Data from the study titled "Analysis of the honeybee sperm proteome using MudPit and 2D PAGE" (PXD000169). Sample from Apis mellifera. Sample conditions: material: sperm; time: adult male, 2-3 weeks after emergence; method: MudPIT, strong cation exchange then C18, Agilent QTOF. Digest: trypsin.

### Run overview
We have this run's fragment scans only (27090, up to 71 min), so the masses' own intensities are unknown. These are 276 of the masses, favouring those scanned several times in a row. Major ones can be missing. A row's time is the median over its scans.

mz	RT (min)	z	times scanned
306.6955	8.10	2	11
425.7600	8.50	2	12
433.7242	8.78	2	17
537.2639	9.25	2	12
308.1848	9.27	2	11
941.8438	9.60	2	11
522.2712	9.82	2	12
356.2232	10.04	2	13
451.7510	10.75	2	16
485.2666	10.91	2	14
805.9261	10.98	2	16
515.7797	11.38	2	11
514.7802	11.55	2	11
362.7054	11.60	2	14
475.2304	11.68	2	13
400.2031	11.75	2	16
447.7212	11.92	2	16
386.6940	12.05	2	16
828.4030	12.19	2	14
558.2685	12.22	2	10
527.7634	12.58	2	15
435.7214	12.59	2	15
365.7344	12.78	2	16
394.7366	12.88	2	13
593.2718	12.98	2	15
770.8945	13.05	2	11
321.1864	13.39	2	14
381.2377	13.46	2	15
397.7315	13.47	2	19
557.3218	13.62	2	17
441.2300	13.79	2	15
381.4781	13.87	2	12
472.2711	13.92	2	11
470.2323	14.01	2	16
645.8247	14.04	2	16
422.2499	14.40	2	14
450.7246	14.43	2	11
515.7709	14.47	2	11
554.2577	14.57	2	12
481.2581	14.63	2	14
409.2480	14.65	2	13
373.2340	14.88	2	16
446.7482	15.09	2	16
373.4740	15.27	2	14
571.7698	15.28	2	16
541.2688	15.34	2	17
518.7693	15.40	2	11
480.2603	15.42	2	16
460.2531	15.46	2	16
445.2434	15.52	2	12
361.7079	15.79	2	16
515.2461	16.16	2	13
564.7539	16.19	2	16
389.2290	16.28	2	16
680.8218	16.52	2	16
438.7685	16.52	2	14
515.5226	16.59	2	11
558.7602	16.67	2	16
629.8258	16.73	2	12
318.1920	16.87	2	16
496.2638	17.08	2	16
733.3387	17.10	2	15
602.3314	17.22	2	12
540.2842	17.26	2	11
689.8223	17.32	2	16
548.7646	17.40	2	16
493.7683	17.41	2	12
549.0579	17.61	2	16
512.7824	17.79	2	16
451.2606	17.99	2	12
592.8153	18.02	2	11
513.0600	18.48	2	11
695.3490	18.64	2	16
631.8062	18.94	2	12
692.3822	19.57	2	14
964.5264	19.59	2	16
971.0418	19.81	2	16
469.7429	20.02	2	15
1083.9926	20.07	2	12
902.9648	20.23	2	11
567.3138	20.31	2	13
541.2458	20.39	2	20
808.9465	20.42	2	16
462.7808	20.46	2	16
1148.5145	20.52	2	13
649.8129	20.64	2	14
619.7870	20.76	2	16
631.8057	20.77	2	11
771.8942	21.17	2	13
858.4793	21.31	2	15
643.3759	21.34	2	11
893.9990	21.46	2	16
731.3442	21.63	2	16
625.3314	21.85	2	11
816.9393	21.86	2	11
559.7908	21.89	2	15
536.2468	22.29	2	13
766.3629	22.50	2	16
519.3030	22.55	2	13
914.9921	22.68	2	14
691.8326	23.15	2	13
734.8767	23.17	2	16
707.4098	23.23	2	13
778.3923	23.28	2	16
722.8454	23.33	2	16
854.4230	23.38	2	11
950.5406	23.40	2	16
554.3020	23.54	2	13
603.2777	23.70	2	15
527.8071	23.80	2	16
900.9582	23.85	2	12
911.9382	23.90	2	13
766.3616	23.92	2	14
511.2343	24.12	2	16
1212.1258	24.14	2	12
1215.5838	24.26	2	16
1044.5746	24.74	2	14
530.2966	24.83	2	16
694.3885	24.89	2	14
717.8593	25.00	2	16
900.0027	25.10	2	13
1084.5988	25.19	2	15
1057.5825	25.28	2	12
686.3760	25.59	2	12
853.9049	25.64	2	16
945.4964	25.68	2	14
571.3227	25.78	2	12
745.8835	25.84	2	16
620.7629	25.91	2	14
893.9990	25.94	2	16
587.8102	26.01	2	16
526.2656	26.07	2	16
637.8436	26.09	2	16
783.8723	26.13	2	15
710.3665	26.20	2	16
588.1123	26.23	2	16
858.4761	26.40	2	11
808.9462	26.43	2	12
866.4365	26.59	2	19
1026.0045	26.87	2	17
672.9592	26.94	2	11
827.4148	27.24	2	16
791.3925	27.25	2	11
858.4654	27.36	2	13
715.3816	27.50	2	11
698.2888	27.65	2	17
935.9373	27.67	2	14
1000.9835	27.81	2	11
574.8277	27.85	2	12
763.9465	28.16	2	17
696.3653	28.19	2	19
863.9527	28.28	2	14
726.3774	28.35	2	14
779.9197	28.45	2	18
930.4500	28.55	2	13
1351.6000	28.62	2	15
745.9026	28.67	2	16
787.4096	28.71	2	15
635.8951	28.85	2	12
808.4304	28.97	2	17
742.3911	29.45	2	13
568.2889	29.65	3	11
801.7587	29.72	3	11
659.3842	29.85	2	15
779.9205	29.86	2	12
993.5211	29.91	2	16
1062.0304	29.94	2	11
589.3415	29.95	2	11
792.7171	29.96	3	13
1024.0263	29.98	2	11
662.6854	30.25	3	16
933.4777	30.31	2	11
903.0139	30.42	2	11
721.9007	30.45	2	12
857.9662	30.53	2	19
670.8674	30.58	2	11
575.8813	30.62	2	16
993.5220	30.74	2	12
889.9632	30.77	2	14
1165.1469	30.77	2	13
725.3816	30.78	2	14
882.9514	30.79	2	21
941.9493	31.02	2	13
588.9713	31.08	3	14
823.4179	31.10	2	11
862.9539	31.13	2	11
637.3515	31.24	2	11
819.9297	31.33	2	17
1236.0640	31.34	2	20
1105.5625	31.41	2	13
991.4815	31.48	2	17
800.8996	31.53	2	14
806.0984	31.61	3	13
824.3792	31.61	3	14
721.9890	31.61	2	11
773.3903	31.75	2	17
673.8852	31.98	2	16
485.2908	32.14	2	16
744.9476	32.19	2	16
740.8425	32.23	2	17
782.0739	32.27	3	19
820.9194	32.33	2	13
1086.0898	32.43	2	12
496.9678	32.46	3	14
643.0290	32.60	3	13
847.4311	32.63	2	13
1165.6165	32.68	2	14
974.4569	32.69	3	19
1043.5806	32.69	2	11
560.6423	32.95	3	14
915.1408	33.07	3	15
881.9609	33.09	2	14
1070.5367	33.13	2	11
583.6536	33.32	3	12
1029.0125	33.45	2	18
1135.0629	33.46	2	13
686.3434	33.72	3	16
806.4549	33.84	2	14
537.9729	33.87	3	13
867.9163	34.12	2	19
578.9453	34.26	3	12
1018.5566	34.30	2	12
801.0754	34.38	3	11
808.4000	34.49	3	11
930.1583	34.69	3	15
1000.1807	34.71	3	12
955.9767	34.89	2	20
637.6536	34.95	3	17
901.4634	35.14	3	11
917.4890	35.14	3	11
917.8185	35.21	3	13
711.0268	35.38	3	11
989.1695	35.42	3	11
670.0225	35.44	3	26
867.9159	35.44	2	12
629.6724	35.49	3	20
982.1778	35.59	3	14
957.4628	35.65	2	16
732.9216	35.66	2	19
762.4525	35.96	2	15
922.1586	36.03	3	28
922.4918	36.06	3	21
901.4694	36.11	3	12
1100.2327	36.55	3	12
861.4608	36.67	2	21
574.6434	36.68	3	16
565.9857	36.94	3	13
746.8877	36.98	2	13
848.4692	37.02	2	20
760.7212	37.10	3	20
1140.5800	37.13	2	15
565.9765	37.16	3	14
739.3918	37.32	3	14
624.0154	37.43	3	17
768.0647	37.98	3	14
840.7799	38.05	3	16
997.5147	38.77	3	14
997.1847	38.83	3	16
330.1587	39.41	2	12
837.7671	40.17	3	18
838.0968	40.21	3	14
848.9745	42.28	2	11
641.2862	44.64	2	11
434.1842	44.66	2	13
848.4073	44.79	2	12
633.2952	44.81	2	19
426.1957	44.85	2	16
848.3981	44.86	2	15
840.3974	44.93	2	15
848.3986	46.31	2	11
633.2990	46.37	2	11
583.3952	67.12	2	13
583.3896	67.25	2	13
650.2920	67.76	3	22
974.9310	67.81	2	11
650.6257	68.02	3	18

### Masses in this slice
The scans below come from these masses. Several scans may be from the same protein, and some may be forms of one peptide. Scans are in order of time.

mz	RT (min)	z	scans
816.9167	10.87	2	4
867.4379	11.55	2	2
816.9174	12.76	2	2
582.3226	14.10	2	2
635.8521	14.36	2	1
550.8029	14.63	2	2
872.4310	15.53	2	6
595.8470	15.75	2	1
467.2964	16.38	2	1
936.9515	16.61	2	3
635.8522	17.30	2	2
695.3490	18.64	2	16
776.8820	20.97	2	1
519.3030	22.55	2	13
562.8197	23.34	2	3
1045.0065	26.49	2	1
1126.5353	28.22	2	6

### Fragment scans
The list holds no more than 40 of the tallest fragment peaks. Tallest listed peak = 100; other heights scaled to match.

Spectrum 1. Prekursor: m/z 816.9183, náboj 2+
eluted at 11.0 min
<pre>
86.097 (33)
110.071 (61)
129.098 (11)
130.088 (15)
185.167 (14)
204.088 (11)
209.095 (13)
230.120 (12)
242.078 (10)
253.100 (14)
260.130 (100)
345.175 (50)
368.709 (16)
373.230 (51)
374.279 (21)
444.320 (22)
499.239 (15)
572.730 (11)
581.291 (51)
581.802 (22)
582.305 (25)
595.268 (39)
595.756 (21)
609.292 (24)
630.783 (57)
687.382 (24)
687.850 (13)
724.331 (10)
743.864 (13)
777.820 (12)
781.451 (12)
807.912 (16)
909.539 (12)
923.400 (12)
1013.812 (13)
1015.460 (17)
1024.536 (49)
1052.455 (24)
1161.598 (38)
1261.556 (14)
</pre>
Fragment ions: [(86.097, "imm L/I"), (110.071, "imm H"), (129.098, "y1-18"), (130.088, "y1-17"), (242.078, "b3-18"), (444.320, "y4"), (581.291, "y10^2"), (581.802, "y10^2 isotope"), (582.305, "y10^2 2nd isotope"), (595.268, "b11^2"), (609.292, "b6"), (630.783, "b12^2"), (687.382, "y12^2"), (724.331, "b7"), (743.864, "b14^2"), (781.451, "y7"), (807.912, "precursor-18^2"), (909.539, "y8"), (923.400, "b9"), (1024.536, "y9"), (1052.455, "b10"), (1161.598, "y10")]
Sequences that fit:
1. GSDLVHDQAEHALLK	secure
From: Tektin (411725, A0A7M7R7A9)

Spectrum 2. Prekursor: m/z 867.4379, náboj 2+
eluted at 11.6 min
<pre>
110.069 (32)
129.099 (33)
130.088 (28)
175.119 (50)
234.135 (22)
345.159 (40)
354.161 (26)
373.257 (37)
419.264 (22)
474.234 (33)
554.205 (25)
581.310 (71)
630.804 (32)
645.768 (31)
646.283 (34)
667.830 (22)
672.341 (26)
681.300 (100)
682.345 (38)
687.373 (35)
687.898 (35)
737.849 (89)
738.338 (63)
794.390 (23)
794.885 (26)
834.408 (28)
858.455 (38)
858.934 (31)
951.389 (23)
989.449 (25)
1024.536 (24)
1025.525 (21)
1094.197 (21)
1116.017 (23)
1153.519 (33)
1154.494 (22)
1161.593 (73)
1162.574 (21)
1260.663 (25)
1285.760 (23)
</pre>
Relative to scan 1, this peptide measures about 101.04 Da heavier. Recurring here: scan 1's y9, y10 and y12^2. Shifted by that mass, divided by the ion's charge: that scan's b10 to 1153.519 (b11 here), b12^2 to 681.300 (b13^2 here), b14^2 to 794.390 (b15^2 here).
Fragment ions: [(110.069, "imm H"), (129.099, "y1-18"), (130.088, "y1-17"), (581.310, "y10^2"), (645.768, "b12^2"), (681.300, "b13^2"), (687.373, "y12^2"), (737.849, "b14^2"), (738.338, "b14^2 isotope"), (794.390, "b15^2"), (794.885, "b15^2 isotope"), (858.455, "precursor-18^2"), (858.934, "precursor-17^2"), (1024.536, "y9"), (1025.525, "y9 isotope"), (1153.519, "b11"), (1161.593, "y10"), (1260.663, "y11")]
Sequences that fit:
1. TGSDLVHDQAEHALLK	probable
From: Tektin (411725, A0A7M7R7A9)

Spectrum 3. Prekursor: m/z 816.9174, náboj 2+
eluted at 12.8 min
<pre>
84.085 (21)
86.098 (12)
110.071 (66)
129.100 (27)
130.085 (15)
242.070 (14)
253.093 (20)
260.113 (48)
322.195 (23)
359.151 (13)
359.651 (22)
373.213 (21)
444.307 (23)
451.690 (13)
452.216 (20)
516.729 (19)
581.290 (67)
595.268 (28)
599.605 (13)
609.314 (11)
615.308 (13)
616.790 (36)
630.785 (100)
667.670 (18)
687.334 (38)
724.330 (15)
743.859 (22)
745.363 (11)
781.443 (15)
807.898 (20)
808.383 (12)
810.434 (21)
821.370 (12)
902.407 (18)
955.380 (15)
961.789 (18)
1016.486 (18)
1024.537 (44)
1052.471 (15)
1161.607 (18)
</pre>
Same precursor as scan 1, but 2 min later. The peaks in common include that scan's b10, b11^2, b12^2, b14^2, y7, y9, y10 and y10^2.
Fragment ions: [(86.098, "imm L/I"), (110.071, "imm H"), (129.100, "y1-18"), (130.085, "y1-17"), (242.070, "b3-18"), (253.093, "HD internal"), (444.307, "y4"), (581.290, "y10^2"), (595.268, "b11^2"), (609.314, "b6"), (630.785, "b12^2"), (687.334, "b13^2"), (724.330, "b7"), (743.859, "b14^2"), (781.443, "y7"), (807.898, "precursor-18^2"), (808.383, "precursor-17^2"), (1024.537, "y9"), (1052.471, "b10"), (1161.607, "y10")]
Sequences that fit:
1. GSDLVHDQAEHALLK	secure
From: Tektin (411725, A0A7M7R7A9)

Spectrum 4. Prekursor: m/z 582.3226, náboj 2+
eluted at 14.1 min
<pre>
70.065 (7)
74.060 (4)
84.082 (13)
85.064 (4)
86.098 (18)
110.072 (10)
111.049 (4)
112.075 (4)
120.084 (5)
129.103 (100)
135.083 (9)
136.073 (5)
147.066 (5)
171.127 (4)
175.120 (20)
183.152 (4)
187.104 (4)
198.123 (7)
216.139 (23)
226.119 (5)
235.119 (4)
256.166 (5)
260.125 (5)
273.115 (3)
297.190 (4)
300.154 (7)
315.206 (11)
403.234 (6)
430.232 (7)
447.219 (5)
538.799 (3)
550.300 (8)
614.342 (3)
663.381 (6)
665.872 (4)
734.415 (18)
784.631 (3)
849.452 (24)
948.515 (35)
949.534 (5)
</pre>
Fragment ions: [(84.082, "imm K-17"), (86.098, "imm L/I"), (175.120, "y1"), (198.123, "b2-18"), (216.139, "b2"), (273.115, "y2-17"), (297.190, "b3-18"), (300.154, "DAL internal"), (315.206, "b3"), (403.234, "y3"), (430.232, "b4"), (447.219, "DALF internal"), (538.799, "y9^2"), (550.300, "y4"), (614.342, "b6"), (663.381, "y5"), (734.415, "y6"), (849.452, "y7"), (948.515, "y8"), (949.534, "y8 isotope")]
Sequences that fit:
1. SKVDALFIDR	secure
From: Tektin (411725, A0A7M7R7A9)

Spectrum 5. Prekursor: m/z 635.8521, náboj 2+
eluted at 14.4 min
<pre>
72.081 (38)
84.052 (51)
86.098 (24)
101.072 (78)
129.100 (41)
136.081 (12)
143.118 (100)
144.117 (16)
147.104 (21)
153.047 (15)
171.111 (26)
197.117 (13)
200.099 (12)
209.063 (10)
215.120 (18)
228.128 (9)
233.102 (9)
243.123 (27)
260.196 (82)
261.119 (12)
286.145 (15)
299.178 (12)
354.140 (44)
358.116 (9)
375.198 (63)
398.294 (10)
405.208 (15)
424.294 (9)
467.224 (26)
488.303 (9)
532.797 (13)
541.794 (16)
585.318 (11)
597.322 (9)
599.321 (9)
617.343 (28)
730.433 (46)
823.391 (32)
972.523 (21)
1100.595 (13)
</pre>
Fragment ions: [(72.081, "imm V"), (86.098, "imm L/I"), (101.072, "imm Q"), (129.100, "y1-18"), (143.118, "a2"), (171.111, "b2"), (260.196, "y2"), (299.178, "b3"), (488.303, "y4"), (541.794, "y9-18^2"), (599.321, "y5-18"), (617.343, "y5"), (730.433, "y6"), (972.523, "y8"), (1100.595, "y9")]
Sequences that fit:
1. AVQNQLEIDIK	secure
From: Tektin (411725, A0A7M7R7A9)

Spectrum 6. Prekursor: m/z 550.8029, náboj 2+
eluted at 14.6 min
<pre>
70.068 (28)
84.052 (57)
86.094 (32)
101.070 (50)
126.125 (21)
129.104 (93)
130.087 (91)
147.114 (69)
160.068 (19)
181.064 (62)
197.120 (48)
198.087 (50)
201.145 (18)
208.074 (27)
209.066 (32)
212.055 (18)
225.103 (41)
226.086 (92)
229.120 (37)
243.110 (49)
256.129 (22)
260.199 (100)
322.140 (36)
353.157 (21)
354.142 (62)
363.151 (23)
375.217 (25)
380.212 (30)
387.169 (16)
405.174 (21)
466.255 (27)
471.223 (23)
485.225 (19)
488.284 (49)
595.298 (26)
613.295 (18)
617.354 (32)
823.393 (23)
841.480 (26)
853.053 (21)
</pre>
Fragment ions: [(86.094, "imm L/I"), (101.070, "a1"), (129.104, "y1-18"), (130.087, "y1-17"), (147.114, "y1"), (225.103, "b2-18"), (226.086, "b2-17"), (229.120, "ID internal"), (243.110, "b2"), (260.199, "y2"), (353.157, "b3-18"), (354.142, "b3-17"), (613.295, "b5"), (617.354, "y5"), (823.393, "b7-18"), (841.480, "y7-17")]
Sequences that fit:
1. QNQLEIDIK	secure
From: Tektin (411725, A0A7M7R7A9)

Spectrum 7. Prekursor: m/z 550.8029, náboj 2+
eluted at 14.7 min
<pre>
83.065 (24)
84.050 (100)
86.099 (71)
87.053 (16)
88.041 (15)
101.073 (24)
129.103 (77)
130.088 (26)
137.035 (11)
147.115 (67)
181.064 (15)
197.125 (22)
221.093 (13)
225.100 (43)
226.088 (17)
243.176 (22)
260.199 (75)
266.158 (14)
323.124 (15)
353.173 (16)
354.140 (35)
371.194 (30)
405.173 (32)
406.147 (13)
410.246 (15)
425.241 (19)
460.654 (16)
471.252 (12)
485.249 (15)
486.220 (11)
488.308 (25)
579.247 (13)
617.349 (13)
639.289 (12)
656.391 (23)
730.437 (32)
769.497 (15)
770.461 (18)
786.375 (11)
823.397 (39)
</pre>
The same precursor as scan 6 and at about the same time. The peaks in common include scan 6's y1, y2 and y5.
Fragment ions: [(86.099, "imm L/I"), (87.053, "imm N"), (88.041, "imm D"), (101.073, "a1"), (129.103, "y1-18"), (130.088, "y1-17"), (147.115, "y1"), (225.100, "b2-18"), (226.088, "b2-17"), (243.176, "y2-17"), (260.199, "y2"), (354.140, "b3-17"), (371.194, "QLE internal"), (471.252, "LEID internal"), (488.308, "y4"), (617.349, "y5"), (730.437, "y6"), (823.397, "b7-18")]
Sequences that fit:
1. QNQLEIDIK	secure
From: Tektin (411725, A0A7M7R7A9)

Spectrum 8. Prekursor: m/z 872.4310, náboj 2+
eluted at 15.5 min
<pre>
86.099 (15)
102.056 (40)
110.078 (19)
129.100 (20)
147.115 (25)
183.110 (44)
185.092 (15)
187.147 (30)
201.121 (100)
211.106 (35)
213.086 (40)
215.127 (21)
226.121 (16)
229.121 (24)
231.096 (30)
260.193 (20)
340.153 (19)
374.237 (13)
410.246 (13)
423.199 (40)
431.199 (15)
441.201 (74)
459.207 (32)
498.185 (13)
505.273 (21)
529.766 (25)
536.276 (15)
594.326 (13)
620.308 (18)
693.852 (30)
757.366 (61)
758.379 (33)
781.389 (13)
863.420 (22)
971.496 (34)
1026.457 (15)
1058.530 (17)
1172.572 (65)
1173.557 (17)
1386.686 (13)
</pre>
Fragment ions: [(86.099, "imm L/I"), (102.056, "a1"), (129.100, "y1-18"), (147.115, "y1"), (201.121, "a2"), (211.106, "b2-18"), (213.086, "ET-18 internal"), (229.121, "b2"), (231.096, "ET internal"), (260.193, "y2"), (340.153, "b3-18"), (374.237, "y3"), (441.201, "b4-18"), (459.207, "b4"), (505.273, "y4"), (529.766, "y9^2"), (620.308, "y5"), (693.852, "y12^2"), (757.366, "y6"), (758.379, "y13^2"), (863.420, "precursor-18^2"), (971.496, "y8"), (1058.530, "y9"), (1172.572, "y10"), (1173.557, "y10 isotope"), (1386.686, "y12")]
Sequences that fit:
1. EVETINSTIHDMNLK	secure
From: Tektin (411725, A0A7M7R7A9)

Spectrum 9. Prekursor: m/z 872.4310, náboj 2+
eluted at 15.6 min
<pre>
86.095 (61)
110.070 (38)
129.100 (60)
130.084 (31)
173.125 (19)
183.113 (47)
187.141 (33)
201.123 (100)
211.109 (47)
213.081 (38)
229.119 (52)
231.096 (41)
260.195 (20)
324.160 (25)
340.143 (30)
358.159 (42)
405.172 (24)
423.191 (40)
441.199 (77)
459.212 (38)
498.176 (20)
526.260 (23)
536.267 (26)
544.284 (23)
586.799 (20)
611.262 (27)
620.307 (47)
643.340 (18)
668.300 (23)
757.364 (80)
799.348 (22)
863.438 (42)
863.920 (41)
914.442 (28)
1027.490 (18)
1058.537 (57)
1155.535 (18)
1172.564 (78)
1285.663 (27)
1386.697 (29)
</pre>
Same precursor as scan 8 and at about the same time. The peaks in common include that scan's b2, b4, y2, y5, y6, y9, y10 and y12.
Fragment ions: [(86.095, "imm L/I"), (110.070, "imm H"), (129.100, "y1-18"), (130.084, "y1-17"), (201.123, "a2"), (211.109, "b2-18"), (229.119, "b2"), (231.096, "ET internal"), (260.195, "y2"), (340.143, "b3-18"), (358.159, "b3"), (441.199, "b4-18"), (459.212, "b4"), (498.176, "HDMN internal"), (586.799, "y10^2"), (620.307, "y5"), (643.340, "y11^2"), (668.300, "b6-18"), (757.364, "y6"), (799.348, "b14^2"), (863.438, "precursor-18^2"), (863.920, "precursor-17^2"), (1058.537, "y9"), (1155.535, "y10-17"), (1172.564, "y10"), (1285.663, "y11"), (1386.697, "y12")]
Sequences that fit:
1. EVETINSTIHDMNLK	secure
From: Tektin (411725, A0A7M7R7A9)

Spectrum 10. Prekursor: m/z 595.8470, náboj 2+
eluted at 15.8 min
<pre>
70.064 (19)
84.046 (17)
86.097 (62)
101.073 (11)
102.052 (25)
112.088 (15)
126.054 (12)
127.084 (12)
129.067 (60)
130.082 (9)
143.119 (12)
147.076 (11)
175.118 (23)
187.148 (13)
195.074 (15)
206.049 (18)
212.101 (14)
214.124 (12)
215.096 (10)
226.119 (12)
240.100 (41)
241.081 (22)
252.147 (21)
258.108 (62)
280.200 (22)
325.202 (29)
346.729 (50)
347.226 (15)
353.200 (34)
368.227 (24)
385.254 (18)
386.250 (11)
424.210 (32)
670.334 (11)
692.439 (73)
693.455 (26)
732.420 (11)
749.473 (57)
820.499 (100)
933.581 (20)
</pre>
Fragment ions: [(70.064, "imm P"), (84.046, "imm E-18"), (86.097, "imm L/I"), (101.073, "imm Q"), (102.052, "a1"), (112.088, "imm R-17"), (129.067, "AG internal"), (175.118, "y1"), (226.119, "AGP internal"), (240.100, "b2-18"), (241.081, "b2-17"), (258.108, "b2"), (346.729, "y6^2"), (347.226, "y6^2 isotope"), (368.227, "y3-17"), (385.254, "y3"), (424.210, "b4-18"), (692.439, "y6"), (732.420, "y7-17"), (749.473, "y7"), (820.499, "y8"), (933.581, "y9")]
Sequences that fit:
1. EQIAGPPIPIR	secure
From: Tektin (411725, A0A7M7R7A9)

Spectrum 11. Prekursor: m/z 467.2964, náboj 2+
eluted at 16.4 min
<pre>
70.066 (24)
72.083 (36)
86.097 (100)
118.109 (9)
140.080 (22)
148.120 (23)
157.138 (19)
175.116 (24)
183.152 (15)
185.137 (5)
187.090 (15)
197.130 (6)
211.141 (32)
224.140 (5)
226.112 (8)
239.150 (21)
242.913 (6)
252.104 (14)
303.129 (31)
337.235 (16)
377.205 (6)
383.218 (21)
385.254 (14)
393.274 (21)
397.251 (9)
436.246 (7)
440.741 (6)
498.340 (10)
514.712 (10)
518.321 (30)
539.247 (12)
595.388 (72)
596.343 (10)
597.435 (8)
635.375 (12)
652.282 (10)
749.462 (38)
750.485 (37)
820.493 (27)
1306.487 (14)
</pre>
Relative to scan 10, the neutral mass is about 257.10 Da lighter. Recurring here: that scan's y1, y3, y7 and y8.
Fragment ions: [(70.066, "imm P"), (86.097, "imm L/I"), (157.138, "a2"), (175.116, "y1"), (183.152, "PI-28 internal"), (211.141, "PI internal"), (224.140, "b3-18"), (226.112, "AGP internal"), (385.254, "y3"), (436.246, "b5"), (498.340, "y4"), (595.388, "y5"), (749.462, "y7"), (820.493, "y8")]
Sequences that fit:
1. IAGPPIPIR	secure
From: Tektin (411725, A0A7M7R7A9)

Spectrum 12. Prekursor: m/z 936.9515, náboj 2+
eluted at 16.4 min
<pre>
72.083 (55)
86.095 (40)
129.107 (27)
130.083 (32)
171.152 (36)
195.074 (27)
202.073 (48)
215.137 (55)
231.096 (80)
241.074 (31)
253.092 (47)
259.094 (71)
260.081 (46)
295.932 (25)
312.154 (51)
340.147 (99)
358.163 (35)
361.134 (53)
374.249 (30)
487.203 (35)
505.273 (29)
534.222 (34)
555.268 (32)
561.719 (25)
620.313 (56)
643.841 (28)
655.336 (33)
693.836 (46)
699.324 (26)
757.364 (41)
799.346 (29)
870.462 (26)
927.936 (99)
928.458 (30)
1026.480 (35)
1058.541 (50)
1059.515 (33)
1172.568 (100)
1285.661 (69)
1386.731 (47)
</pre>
Relative to scan 8, this peptide measures about 129.04 Da heavier. The peaks in common include that scan's y4, y5, y6, y9, y10 and y12^2. Moved by the same mass: that scan's b2 to 358.163 (b3 here).
Fragment ions: [(72.083, "imm V"), (86.095, "imm L/I"), (130.083, "y1-17"), (215.137, "TI internal"), (231.096, "a2"), (241.074, "b2-18"), (253.092, "HD internal"), (259.094, "b2"), (340.147, "b3-18"), (358.163, "b3"), (374.249, "y3"), (487.203, "b4"), (505.273, "y4"), (620.313, "y5"), (693.836, "y12^2"), (757.364, "y6"), (870.462, "y7"), (927.936, "precursor-18^2"), (928.458, "precursor-17^2"), (1058.541, "y9"), (1172.568, "y10"), (1285.661, "y11"), (1386.731, "y12")]
Sequences that fit:
1. EEVETINSTIHDMNLK	secure
From: Tektin (411725, A0A7M7R7A9)

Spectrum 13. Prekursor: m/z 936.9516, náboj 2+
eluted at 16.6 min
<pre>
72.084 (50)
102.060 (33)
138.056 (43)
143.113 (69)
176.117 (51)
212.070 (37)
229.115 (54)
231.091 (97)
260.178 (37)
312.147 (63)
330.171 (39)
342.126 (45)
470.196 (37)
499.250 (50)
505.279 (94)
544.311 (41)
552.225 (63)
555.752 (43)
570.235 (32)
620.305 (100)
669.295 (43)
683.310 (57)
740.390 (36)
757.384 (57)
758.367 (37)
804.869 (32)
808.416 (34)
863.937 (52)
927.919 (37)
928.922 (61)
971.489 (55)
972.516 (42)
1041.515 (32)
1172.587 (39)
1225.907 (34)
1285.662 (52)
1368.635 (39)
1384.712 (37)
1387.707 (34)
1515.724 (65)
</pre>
The same precursor as scan 12 and at about the same time. Recurring here: scan 12's y4, y5, y10 and y11.
Fragment ions: [(229.115, "EV internal"), (231.091, "a2"), (330.171, "a3"), (505.279, "y4"), (570.235, "b5-18"), (620.305, "y5"), (683.310, "b6-18"), (757.384, "y6"), (758.367, "y13^2"), (863.937, "y15-17^2"), (927.919, "precursor-18^2"), (971.489, "y8"), (1041.515, "y9-17"), (1172.587, "y10"), (1285.662, "y11"), (1368.635, "b12"), (1515.724, "y13")]
Sequences that fit:
1. EEVETINSTIHDMNLK	probable
From: Tektin (411725, A0A7M7R7A9)

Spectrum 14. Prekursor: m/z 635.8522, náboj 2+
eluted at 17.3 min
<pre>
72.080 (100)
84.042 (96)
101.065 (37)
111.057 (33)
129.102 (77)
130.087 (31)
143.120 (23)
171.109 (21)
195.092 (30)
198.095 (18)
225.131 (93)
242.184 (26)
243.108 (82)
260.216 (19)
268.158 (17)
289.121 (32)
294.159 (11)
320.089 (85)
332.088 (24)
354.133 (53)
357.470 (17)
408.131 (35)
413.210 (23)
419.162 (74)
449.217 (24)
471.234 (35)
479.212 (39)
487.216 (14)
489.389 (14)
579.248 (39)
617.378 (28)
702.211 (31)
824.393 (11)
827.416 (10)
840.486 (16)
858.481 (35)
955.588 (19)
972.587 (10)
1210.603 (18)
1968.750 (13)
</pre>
Fragment ions: [(72.080, "imm V"), (84.042, "imm E-18"), (129.102, "y1-18"), (130.087, "y1-17"), (143.120, "a2"), (171.109, "b2"), (242.184, "y2-18"), (413.210, "b4"), (840.486, "y7-18"), (858.481, "y7")]
Sequences that fit:
1. AVQNQLEIDIK	uncertain
From: Tektin (411725, A0A7M7R7A9), if the peptide is right

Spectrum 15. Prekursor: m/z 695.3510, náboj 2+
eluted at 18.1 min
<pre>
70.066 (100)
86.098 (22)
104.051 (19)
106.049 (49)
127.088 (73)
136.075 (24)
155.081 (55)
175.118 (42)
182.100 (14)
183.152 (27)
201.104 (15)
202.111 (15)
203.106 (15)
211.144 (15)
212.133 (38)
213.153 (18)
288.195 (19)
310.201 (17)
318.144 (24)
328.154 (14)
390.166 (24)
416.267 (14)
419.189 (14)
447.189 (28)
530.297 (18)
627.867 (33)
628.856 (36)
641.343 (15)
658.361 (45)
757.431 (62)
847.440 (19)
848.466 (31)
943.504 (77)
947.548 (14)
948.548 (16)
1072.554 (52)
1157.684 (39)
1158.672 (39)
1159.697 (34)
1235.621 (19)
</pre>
Fragment ions: [(70.066, "imm P"), (86.098, "imm L/I"), (127.088, "a2"), (136.075, "imm Y"), (155.081, "b2"), (175.118, "y1"), (288.195, "y2"), (318.144, "b3"), (390.166, "PYE internal"), (416.267, "y3"), (419.189, "a4"), (447.189, "b4"), (530.297, "y4"), (641.343, "y5-17"), (658.361, "y5"), (757.431, "y6"), (943.504, "y7"), (1072.554, "y8"), (1235.621, "y9")]
Sequences that fit:
1. GPYEWVQNQLR	secure
From: Tektin (411725, A0A7M7R7A9)

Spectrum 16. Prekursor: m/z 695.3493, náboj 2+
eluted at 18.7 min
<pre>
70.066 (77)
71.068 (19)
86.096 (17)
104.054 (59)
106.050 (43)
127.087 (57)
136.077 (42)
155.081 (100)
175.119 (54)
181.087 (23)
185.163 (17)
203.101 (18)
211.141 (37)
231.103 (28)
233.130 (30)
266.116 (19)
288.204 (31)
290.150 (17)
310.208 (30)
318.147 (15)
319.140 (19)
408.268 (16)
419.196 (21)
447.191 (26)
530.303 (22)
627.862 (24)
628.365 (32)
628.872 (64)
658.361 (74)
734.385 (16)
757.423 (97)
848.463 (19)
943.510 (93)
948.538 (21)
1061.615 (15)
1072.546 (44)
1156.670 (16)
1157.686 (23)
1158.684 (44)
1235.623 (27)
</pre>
Same precursor as scan 15. The peaks in common include that scan's b4, y1, y4, y5, y6, y7, y8 and y9.
Fragment ions: [(70.066, "imm P"), (86.096, "imm L/I"), (127.087, "a2"), (136.077, "imm Y"), (155.081, "b2"), (175.119, "y1"), (288.204, "y2"), (290.150, "a3"), (318.147, "b3"), (419.196, "a4"), (447.191, "b4"), (530.303, "y4"), (658.361, "y5"), (757.423, "y6"), (943.510, "y7"), (1072.546, "y8"), (1235.623, "y9")]
Sequences that fit:
1. GPYEWVQNQLR	secure
From: Tektin (411725, A0A7M7R7A9)

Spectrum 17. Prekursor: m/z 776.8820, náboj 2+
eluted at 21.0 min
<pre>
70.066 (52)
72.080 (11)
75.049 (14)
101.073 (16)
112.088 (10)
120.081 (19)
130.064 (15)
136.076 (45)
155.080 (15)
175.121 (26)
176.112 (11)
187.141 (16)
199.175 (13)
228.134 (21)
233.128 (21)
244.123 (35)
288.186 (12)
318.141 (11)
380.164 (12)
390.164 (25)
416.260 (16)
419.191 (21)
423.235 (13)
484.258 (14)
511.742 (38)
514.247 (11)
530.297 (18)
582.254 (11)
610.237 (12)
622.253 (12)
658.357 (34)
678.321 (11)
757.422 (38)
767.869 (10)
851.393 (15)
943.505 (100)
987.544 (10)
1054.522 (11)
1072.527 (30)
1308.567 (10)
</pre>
Against scan 15, this peptide measures about 163.06 Da heavier. Recurring here: scan 15's y1, y3, y4, y5, y6 and y7. Moved by the same mass: scan 15's b2 to 318.141 (b3 here), b4 to 610.237 (b5 here).
Fragment ions: [(70.066, "imm P"), (72.080, "imm V"), (101.073, "imm Q"), (112.088, "imm R-17"), (136.076, "imm Y"), (155.080, "GP internal"), (175.121, "y1"), (228.134, "VQ internal"), (318.141, "b3"), (390.164, "PYE internal"), (416.260, "y3"), (530.297, "y4"), (582.254, "a5"), (610.237, "b5"), (658.357, "y5"), (757.422, "y6"), (767.869, "precursor-18^2"), (943.505, "y7"), (1054.522, "y8-18"), (1072.527, "y8")]
Sequences that fit:
1. YGPYEWVQNQLR	secure
From: Tektin (411725, A0A7M7R7A9)

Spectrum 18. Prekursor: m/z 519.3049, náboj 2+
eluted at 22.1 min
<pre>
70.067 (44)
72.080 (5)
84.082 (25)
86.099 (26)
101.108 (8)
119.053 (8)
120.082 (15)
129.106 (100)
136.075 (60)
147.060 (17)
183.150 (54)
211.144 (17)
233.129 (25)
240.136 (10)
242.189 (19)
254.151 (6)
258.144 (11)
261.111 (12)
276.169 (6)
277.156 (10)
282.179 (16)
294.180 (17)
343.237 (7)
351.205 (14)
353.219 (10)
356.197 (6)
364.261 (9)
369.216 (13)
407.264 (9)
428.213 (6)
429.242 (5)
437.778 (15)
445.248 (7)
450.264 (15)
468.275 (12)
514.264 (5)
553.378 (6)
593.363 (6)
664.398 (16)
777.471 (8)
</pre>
Fragment ions: [(70.067, "imm P"), (72.080, "imm V"), (84.082, "imm K-17"), (101.108, "imm K"), (120.082, "imm F"), (136.075, "imm Y"), (183.150, "PI-28 internal"), (211.144, "PI internal"), (233.129, "a2"), (240.136, "ASV-18 internal"), (242.189, "IK internal"), (258.144, "ASV internal"), (276.169, "y2-18"), (277.156, "y2-17"), (282.179, "PIA internal"), (294.180, "y2"), (356.197, "b3-18"), (369.216, "PIAS internal"), (407.264, "y3"), (437.778, "y8^2"), (445.248, "b4"), (468.275, "PIASV internal"), (514.264, "b5-18"), (593.363, "y5"), (664.398, "y6"), (777.471, "y7")]
Sequences that fit:
1. YPIASVIKF	secure
From: Tektin (411725, A0A7M7R7A9)

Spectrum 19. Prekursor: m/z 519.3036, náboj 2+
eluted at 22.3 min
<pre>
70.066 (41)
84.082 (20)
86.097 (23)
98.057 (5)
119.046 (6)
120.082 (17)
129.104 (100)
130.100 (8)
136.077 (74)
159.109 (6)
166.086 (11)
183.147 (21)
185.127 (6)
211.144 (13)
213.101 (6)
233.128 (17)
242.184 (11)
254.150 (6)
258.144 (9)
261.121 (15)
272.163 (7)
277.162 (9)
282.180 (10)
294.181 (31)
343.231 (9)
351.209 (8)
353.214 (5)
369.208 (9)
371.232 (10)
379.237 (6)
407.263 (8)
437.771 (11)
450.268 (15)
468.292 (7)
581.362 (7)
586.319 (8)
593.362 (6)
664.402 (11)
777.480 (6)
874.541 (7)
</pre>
The same precursor as scan 18 and at about the same time. Recurring here: scan 18's y2, y3, y5, y6, y7 and y8^2.
Fragment ions: [(70.066, "imm P"), (84.082, "imm K-17"), (86.097, "imm L/I"), (120.082, "imm F"), (136.077, "imm Y"), (166.086, "y1"), (183.147, "PI-28 internal"), (185.127, "IA internal"), (211.144, "PI internal"), (233.128, "a2"), (242.184, "IK internal"), (254.150, "IAS-18 internal"), (258.144, "ASV internal"), (261.121, "b2"), (272.163, "IAS internal"), (282.180, "PIA internal"), (294.181, "y2"), (369.208, "PIAS internal"), (371.232, "IASV internal"), (407.263, "y3"), (437.771, "y8^2"), (581.362, "PIASVI internal"), (593.362, "y5"), (664.402, "y6"), (777.480, "y7"), (874.541, "y8")]
Sequences that fit:
1. YPIASVIKF	secure
From: Tektin (411725, A0A7M7R7A9)

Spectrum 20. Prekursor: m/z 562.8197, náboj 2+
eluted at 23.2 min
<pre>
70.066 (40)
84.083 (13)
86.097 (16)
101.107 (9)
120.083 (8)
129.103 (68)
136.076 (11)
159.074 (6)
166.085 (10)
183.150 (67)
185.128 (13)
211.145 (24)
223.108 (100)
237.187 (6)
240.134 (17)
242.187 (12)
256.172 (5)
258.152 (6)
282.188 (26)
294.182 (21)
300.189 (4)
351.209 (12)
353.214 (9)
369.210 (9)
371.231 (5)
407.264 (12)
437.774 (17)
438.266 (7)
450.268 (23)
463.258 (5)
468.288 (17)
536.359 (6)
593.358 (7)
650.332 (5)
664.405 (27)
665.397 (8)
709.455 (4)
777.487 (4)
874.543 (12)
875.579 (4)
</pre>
Compared with scan 18, the neutral mass is about 87.03 Da heavier. Shared peaks include scan 18's y2, y3, y5, y6, y7 and y8^2.
Fragment ions: [(70.066, "imm P"), (84.083, "imm K-17"), (86.097, "imm L/I"), (101.107, "imm K"), (120.083, "imm F"), (136.076, "imm Y"), (159.074, "AS internal"), (166.085, "y1"), (183.150, "PI-28 internal"), (185.128, "IA internal"), (211.145, "PI internal"), (223.108, "a2"), (242.187, "IK internal"), (294.182, "y2"), (300.189, "SVI internal"), (369.210, "PIAS internal"), (371.231, "IASV internal"), (407.264, "y3"), (437.774, "y8^2"), (468.288, "PIASV internal"), (593.358, "y5"), (664.405, "y6"), (665.397, "y6 isotope"), (777.487, "y7"), (874.543, "y8")]
Sequences that fit:
1. SYPIASVIKF	secure
From: Tektin (411725, A0A7M7R7A9)

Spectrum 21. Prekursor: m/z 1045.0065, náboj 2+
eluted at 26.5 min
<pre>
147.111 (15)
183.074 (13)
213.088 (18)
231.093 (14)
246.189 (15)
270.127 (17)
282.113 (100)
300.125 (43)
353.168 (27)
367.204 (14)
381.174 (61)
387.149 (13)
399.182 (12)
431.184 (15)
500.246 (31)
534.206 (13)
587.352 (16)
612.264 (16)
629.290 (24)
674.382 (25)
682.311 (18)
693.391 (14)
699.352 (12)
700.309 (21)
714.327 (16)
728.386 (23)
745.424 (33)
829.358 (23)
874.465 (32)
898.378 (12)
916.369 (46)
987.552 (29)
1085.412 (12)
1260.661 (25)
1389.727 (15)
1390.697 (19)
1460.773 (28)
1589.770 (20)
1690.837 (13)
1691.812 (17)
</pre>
Fragment ions: [(147.111, "y1"), (213.088, "b2"), (246.189, "y2"), (282.113, "b3-18"), (300.125, "b3"), (381.174, "b4-18"), (399.182, "b4"), (431.184, "TEAE internal"), (500.246, "b5"), (587.352, "y5"), (629.290, "b6"), (674.382, "y6"), (682.311, "b7-18"), (700.309, "b7"), (728.386, "y7-17"), (745.424, "y7"), (829.358, "b8"), (874.465, "y8"), (898.378, "b9-18"), (916.369, "b9"), (987.552, "y9"), (1260.661, "y11"), (1389.727, "y12"), (1460.773, "y13"), (1589.770, "y14"), (1690.837, "y15")]
Sequences that fit:
1. DPSVTEAESWIEASNNLVK	secure
From: Tektin (411725, A0A7M7R7A9)

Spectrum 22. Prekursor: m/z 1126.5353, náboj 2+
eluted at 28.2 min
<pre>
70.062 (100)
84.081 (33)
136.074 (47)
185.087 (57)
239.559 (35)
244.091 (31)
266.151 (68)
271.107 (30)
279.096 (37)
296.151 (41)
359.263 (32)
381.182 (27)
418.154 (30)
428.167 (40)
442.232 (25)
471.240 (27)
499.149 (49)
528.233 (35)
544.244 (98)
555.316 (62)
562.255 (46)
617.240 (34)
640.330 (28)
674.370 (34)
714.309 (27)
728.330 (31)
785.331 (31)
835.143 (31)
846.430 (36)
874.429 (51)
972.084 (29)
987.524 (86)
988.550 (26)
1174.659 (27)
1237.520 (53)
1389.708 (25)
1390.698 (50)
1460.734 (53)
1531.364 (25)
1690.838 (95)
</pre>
Relative to scan 21, the neutral mass is about 163.06 Da heavier. Shared peaks include that scan's y6, y12 and y15.
Fragment ions: [(70.062, "imm P"), (84.081, "imm K-17"), (136.074, "imm Y"), (279.096, "b2"), (359.263, "y3"), (544.244, "b5-18"), (562.255, "b5"), (674.370, "y6"), (874.429, "y8"), (987.524, "y9"), (1389.708, "y12"), (1460.734, "y13"), (1690.838, "y15")]
Sequences that fit:
1. YDPSVTEAESWIEASNNLVK	probable
From: Tektin (411725, A0A7M7R7A9)

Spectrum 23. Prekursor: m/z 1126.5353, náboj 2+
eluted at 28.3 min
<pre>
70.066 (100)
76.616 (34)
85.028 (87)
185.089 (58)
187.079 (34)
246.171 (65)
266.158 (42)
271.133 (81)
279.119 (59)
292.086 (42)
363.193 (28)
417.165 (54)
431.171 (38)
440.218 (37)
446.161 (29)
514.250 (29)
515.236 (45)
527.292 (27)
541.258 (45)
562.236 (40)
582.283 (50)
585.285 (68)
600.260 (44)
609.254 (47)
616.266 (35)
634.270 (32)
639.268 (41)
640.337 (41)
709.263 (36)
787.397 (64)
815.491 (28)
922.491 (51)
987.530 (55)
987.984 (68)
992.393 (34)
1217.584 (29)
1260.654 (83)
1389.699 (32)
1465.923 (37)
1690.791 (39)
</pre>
Against scan 21, the neutral mass is about 163.06 Da heavier. Shared peaks include that scan's y9, y11 and y12. Moved by the same mass: that scan's b4 to 562.236 (b5 here).
Fragment ions: [(70.066, "imm P"), (246.171, "y2"), (431.171, "TEAE internal"), (562.236, "b5"), (585.285, "PSVTEA internal"), (987.530, "y9"), (992.393, "b9"), (1260.654, "y11"), (1389.699, "y12"), (1690.791, "y15")]
Sequences that fit:
1. YDPSVTEAESWIEASNNLVK	uncertain
From: Tektin (411725, A0A7M7R7A9), if the peptide is right

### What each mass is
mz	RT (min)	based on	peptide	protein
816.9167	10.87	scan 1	GSDLVHDQAEHALLK	Tektin (A0A7M7R7A9)
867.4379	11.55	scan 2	TGSDLVHDQAEHALLK	Tektin (A0A7M7R7A9)
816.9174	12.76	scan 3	GSDLVHDQAEHALLK	Tektin (A0A7M7R7A9)
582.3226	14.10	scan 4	SKVDALFIDR	Tektin (A0A7M7R7A9)
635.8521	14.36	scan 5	AVQNQLEIDIK	Tektin (A0A7M7R7A9)
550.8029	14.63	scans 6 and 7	QNQLEIDIK	Tektin (A0A7M7R7A9)
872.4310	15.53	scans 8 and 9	EVETINSTIHDMNLK	Tektin (A0A7M7R7A9)
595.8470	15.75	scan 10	EQIAGPPIPIR	Tektin (A0A7M7R7A9)
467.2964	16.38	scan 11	IAGPPIPIR	Tektin (A0A7M7R7A9)
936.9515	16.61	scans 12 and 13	EEVETINSTIHDMNLK	Tektin (A0A7M7R7A9)
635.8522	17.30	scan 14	AVQNQLEIDIK (uncertain)	Tektin (A0A7M7R7A9), if the peptide is right
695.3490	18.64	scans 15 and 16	GPYEWVQNQLR	Tektin (A0A7M7R7A9)
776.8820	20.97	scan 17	YGPYEWVQNQLR	Tektin (A0A7M7R7A9)
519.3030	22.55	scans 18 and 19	YPIASVIKF	Tektin (A0A7M7R7A9)
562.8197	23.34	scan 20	SYPIASVIKF	Tektin (A0A7M7R7A9)
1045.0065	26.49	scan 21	DPSVTEAESWIEASNNLVK	Tektin (A0A7M7R7A9)
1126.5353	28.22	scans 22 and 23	YDPSVTEAESWIEASNNLVK	Tektin (A0A7M7R7A9)

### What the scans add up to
- Scans 1, 2, 3, 4, 5, 6, 7, 8, 9, 10, 11, 12, 13, 15, 16, 17, 18, 19, 20, 21 and 22: 15 peptides of Tektin (411725, A0A7M7R7A9). These scans cover residues 31-41, 117-128, 229-244, 272-282, 313-332, 445-460, 484-493 and 502-511 of its 511 residues. Scans 14 and 23 may belong here too.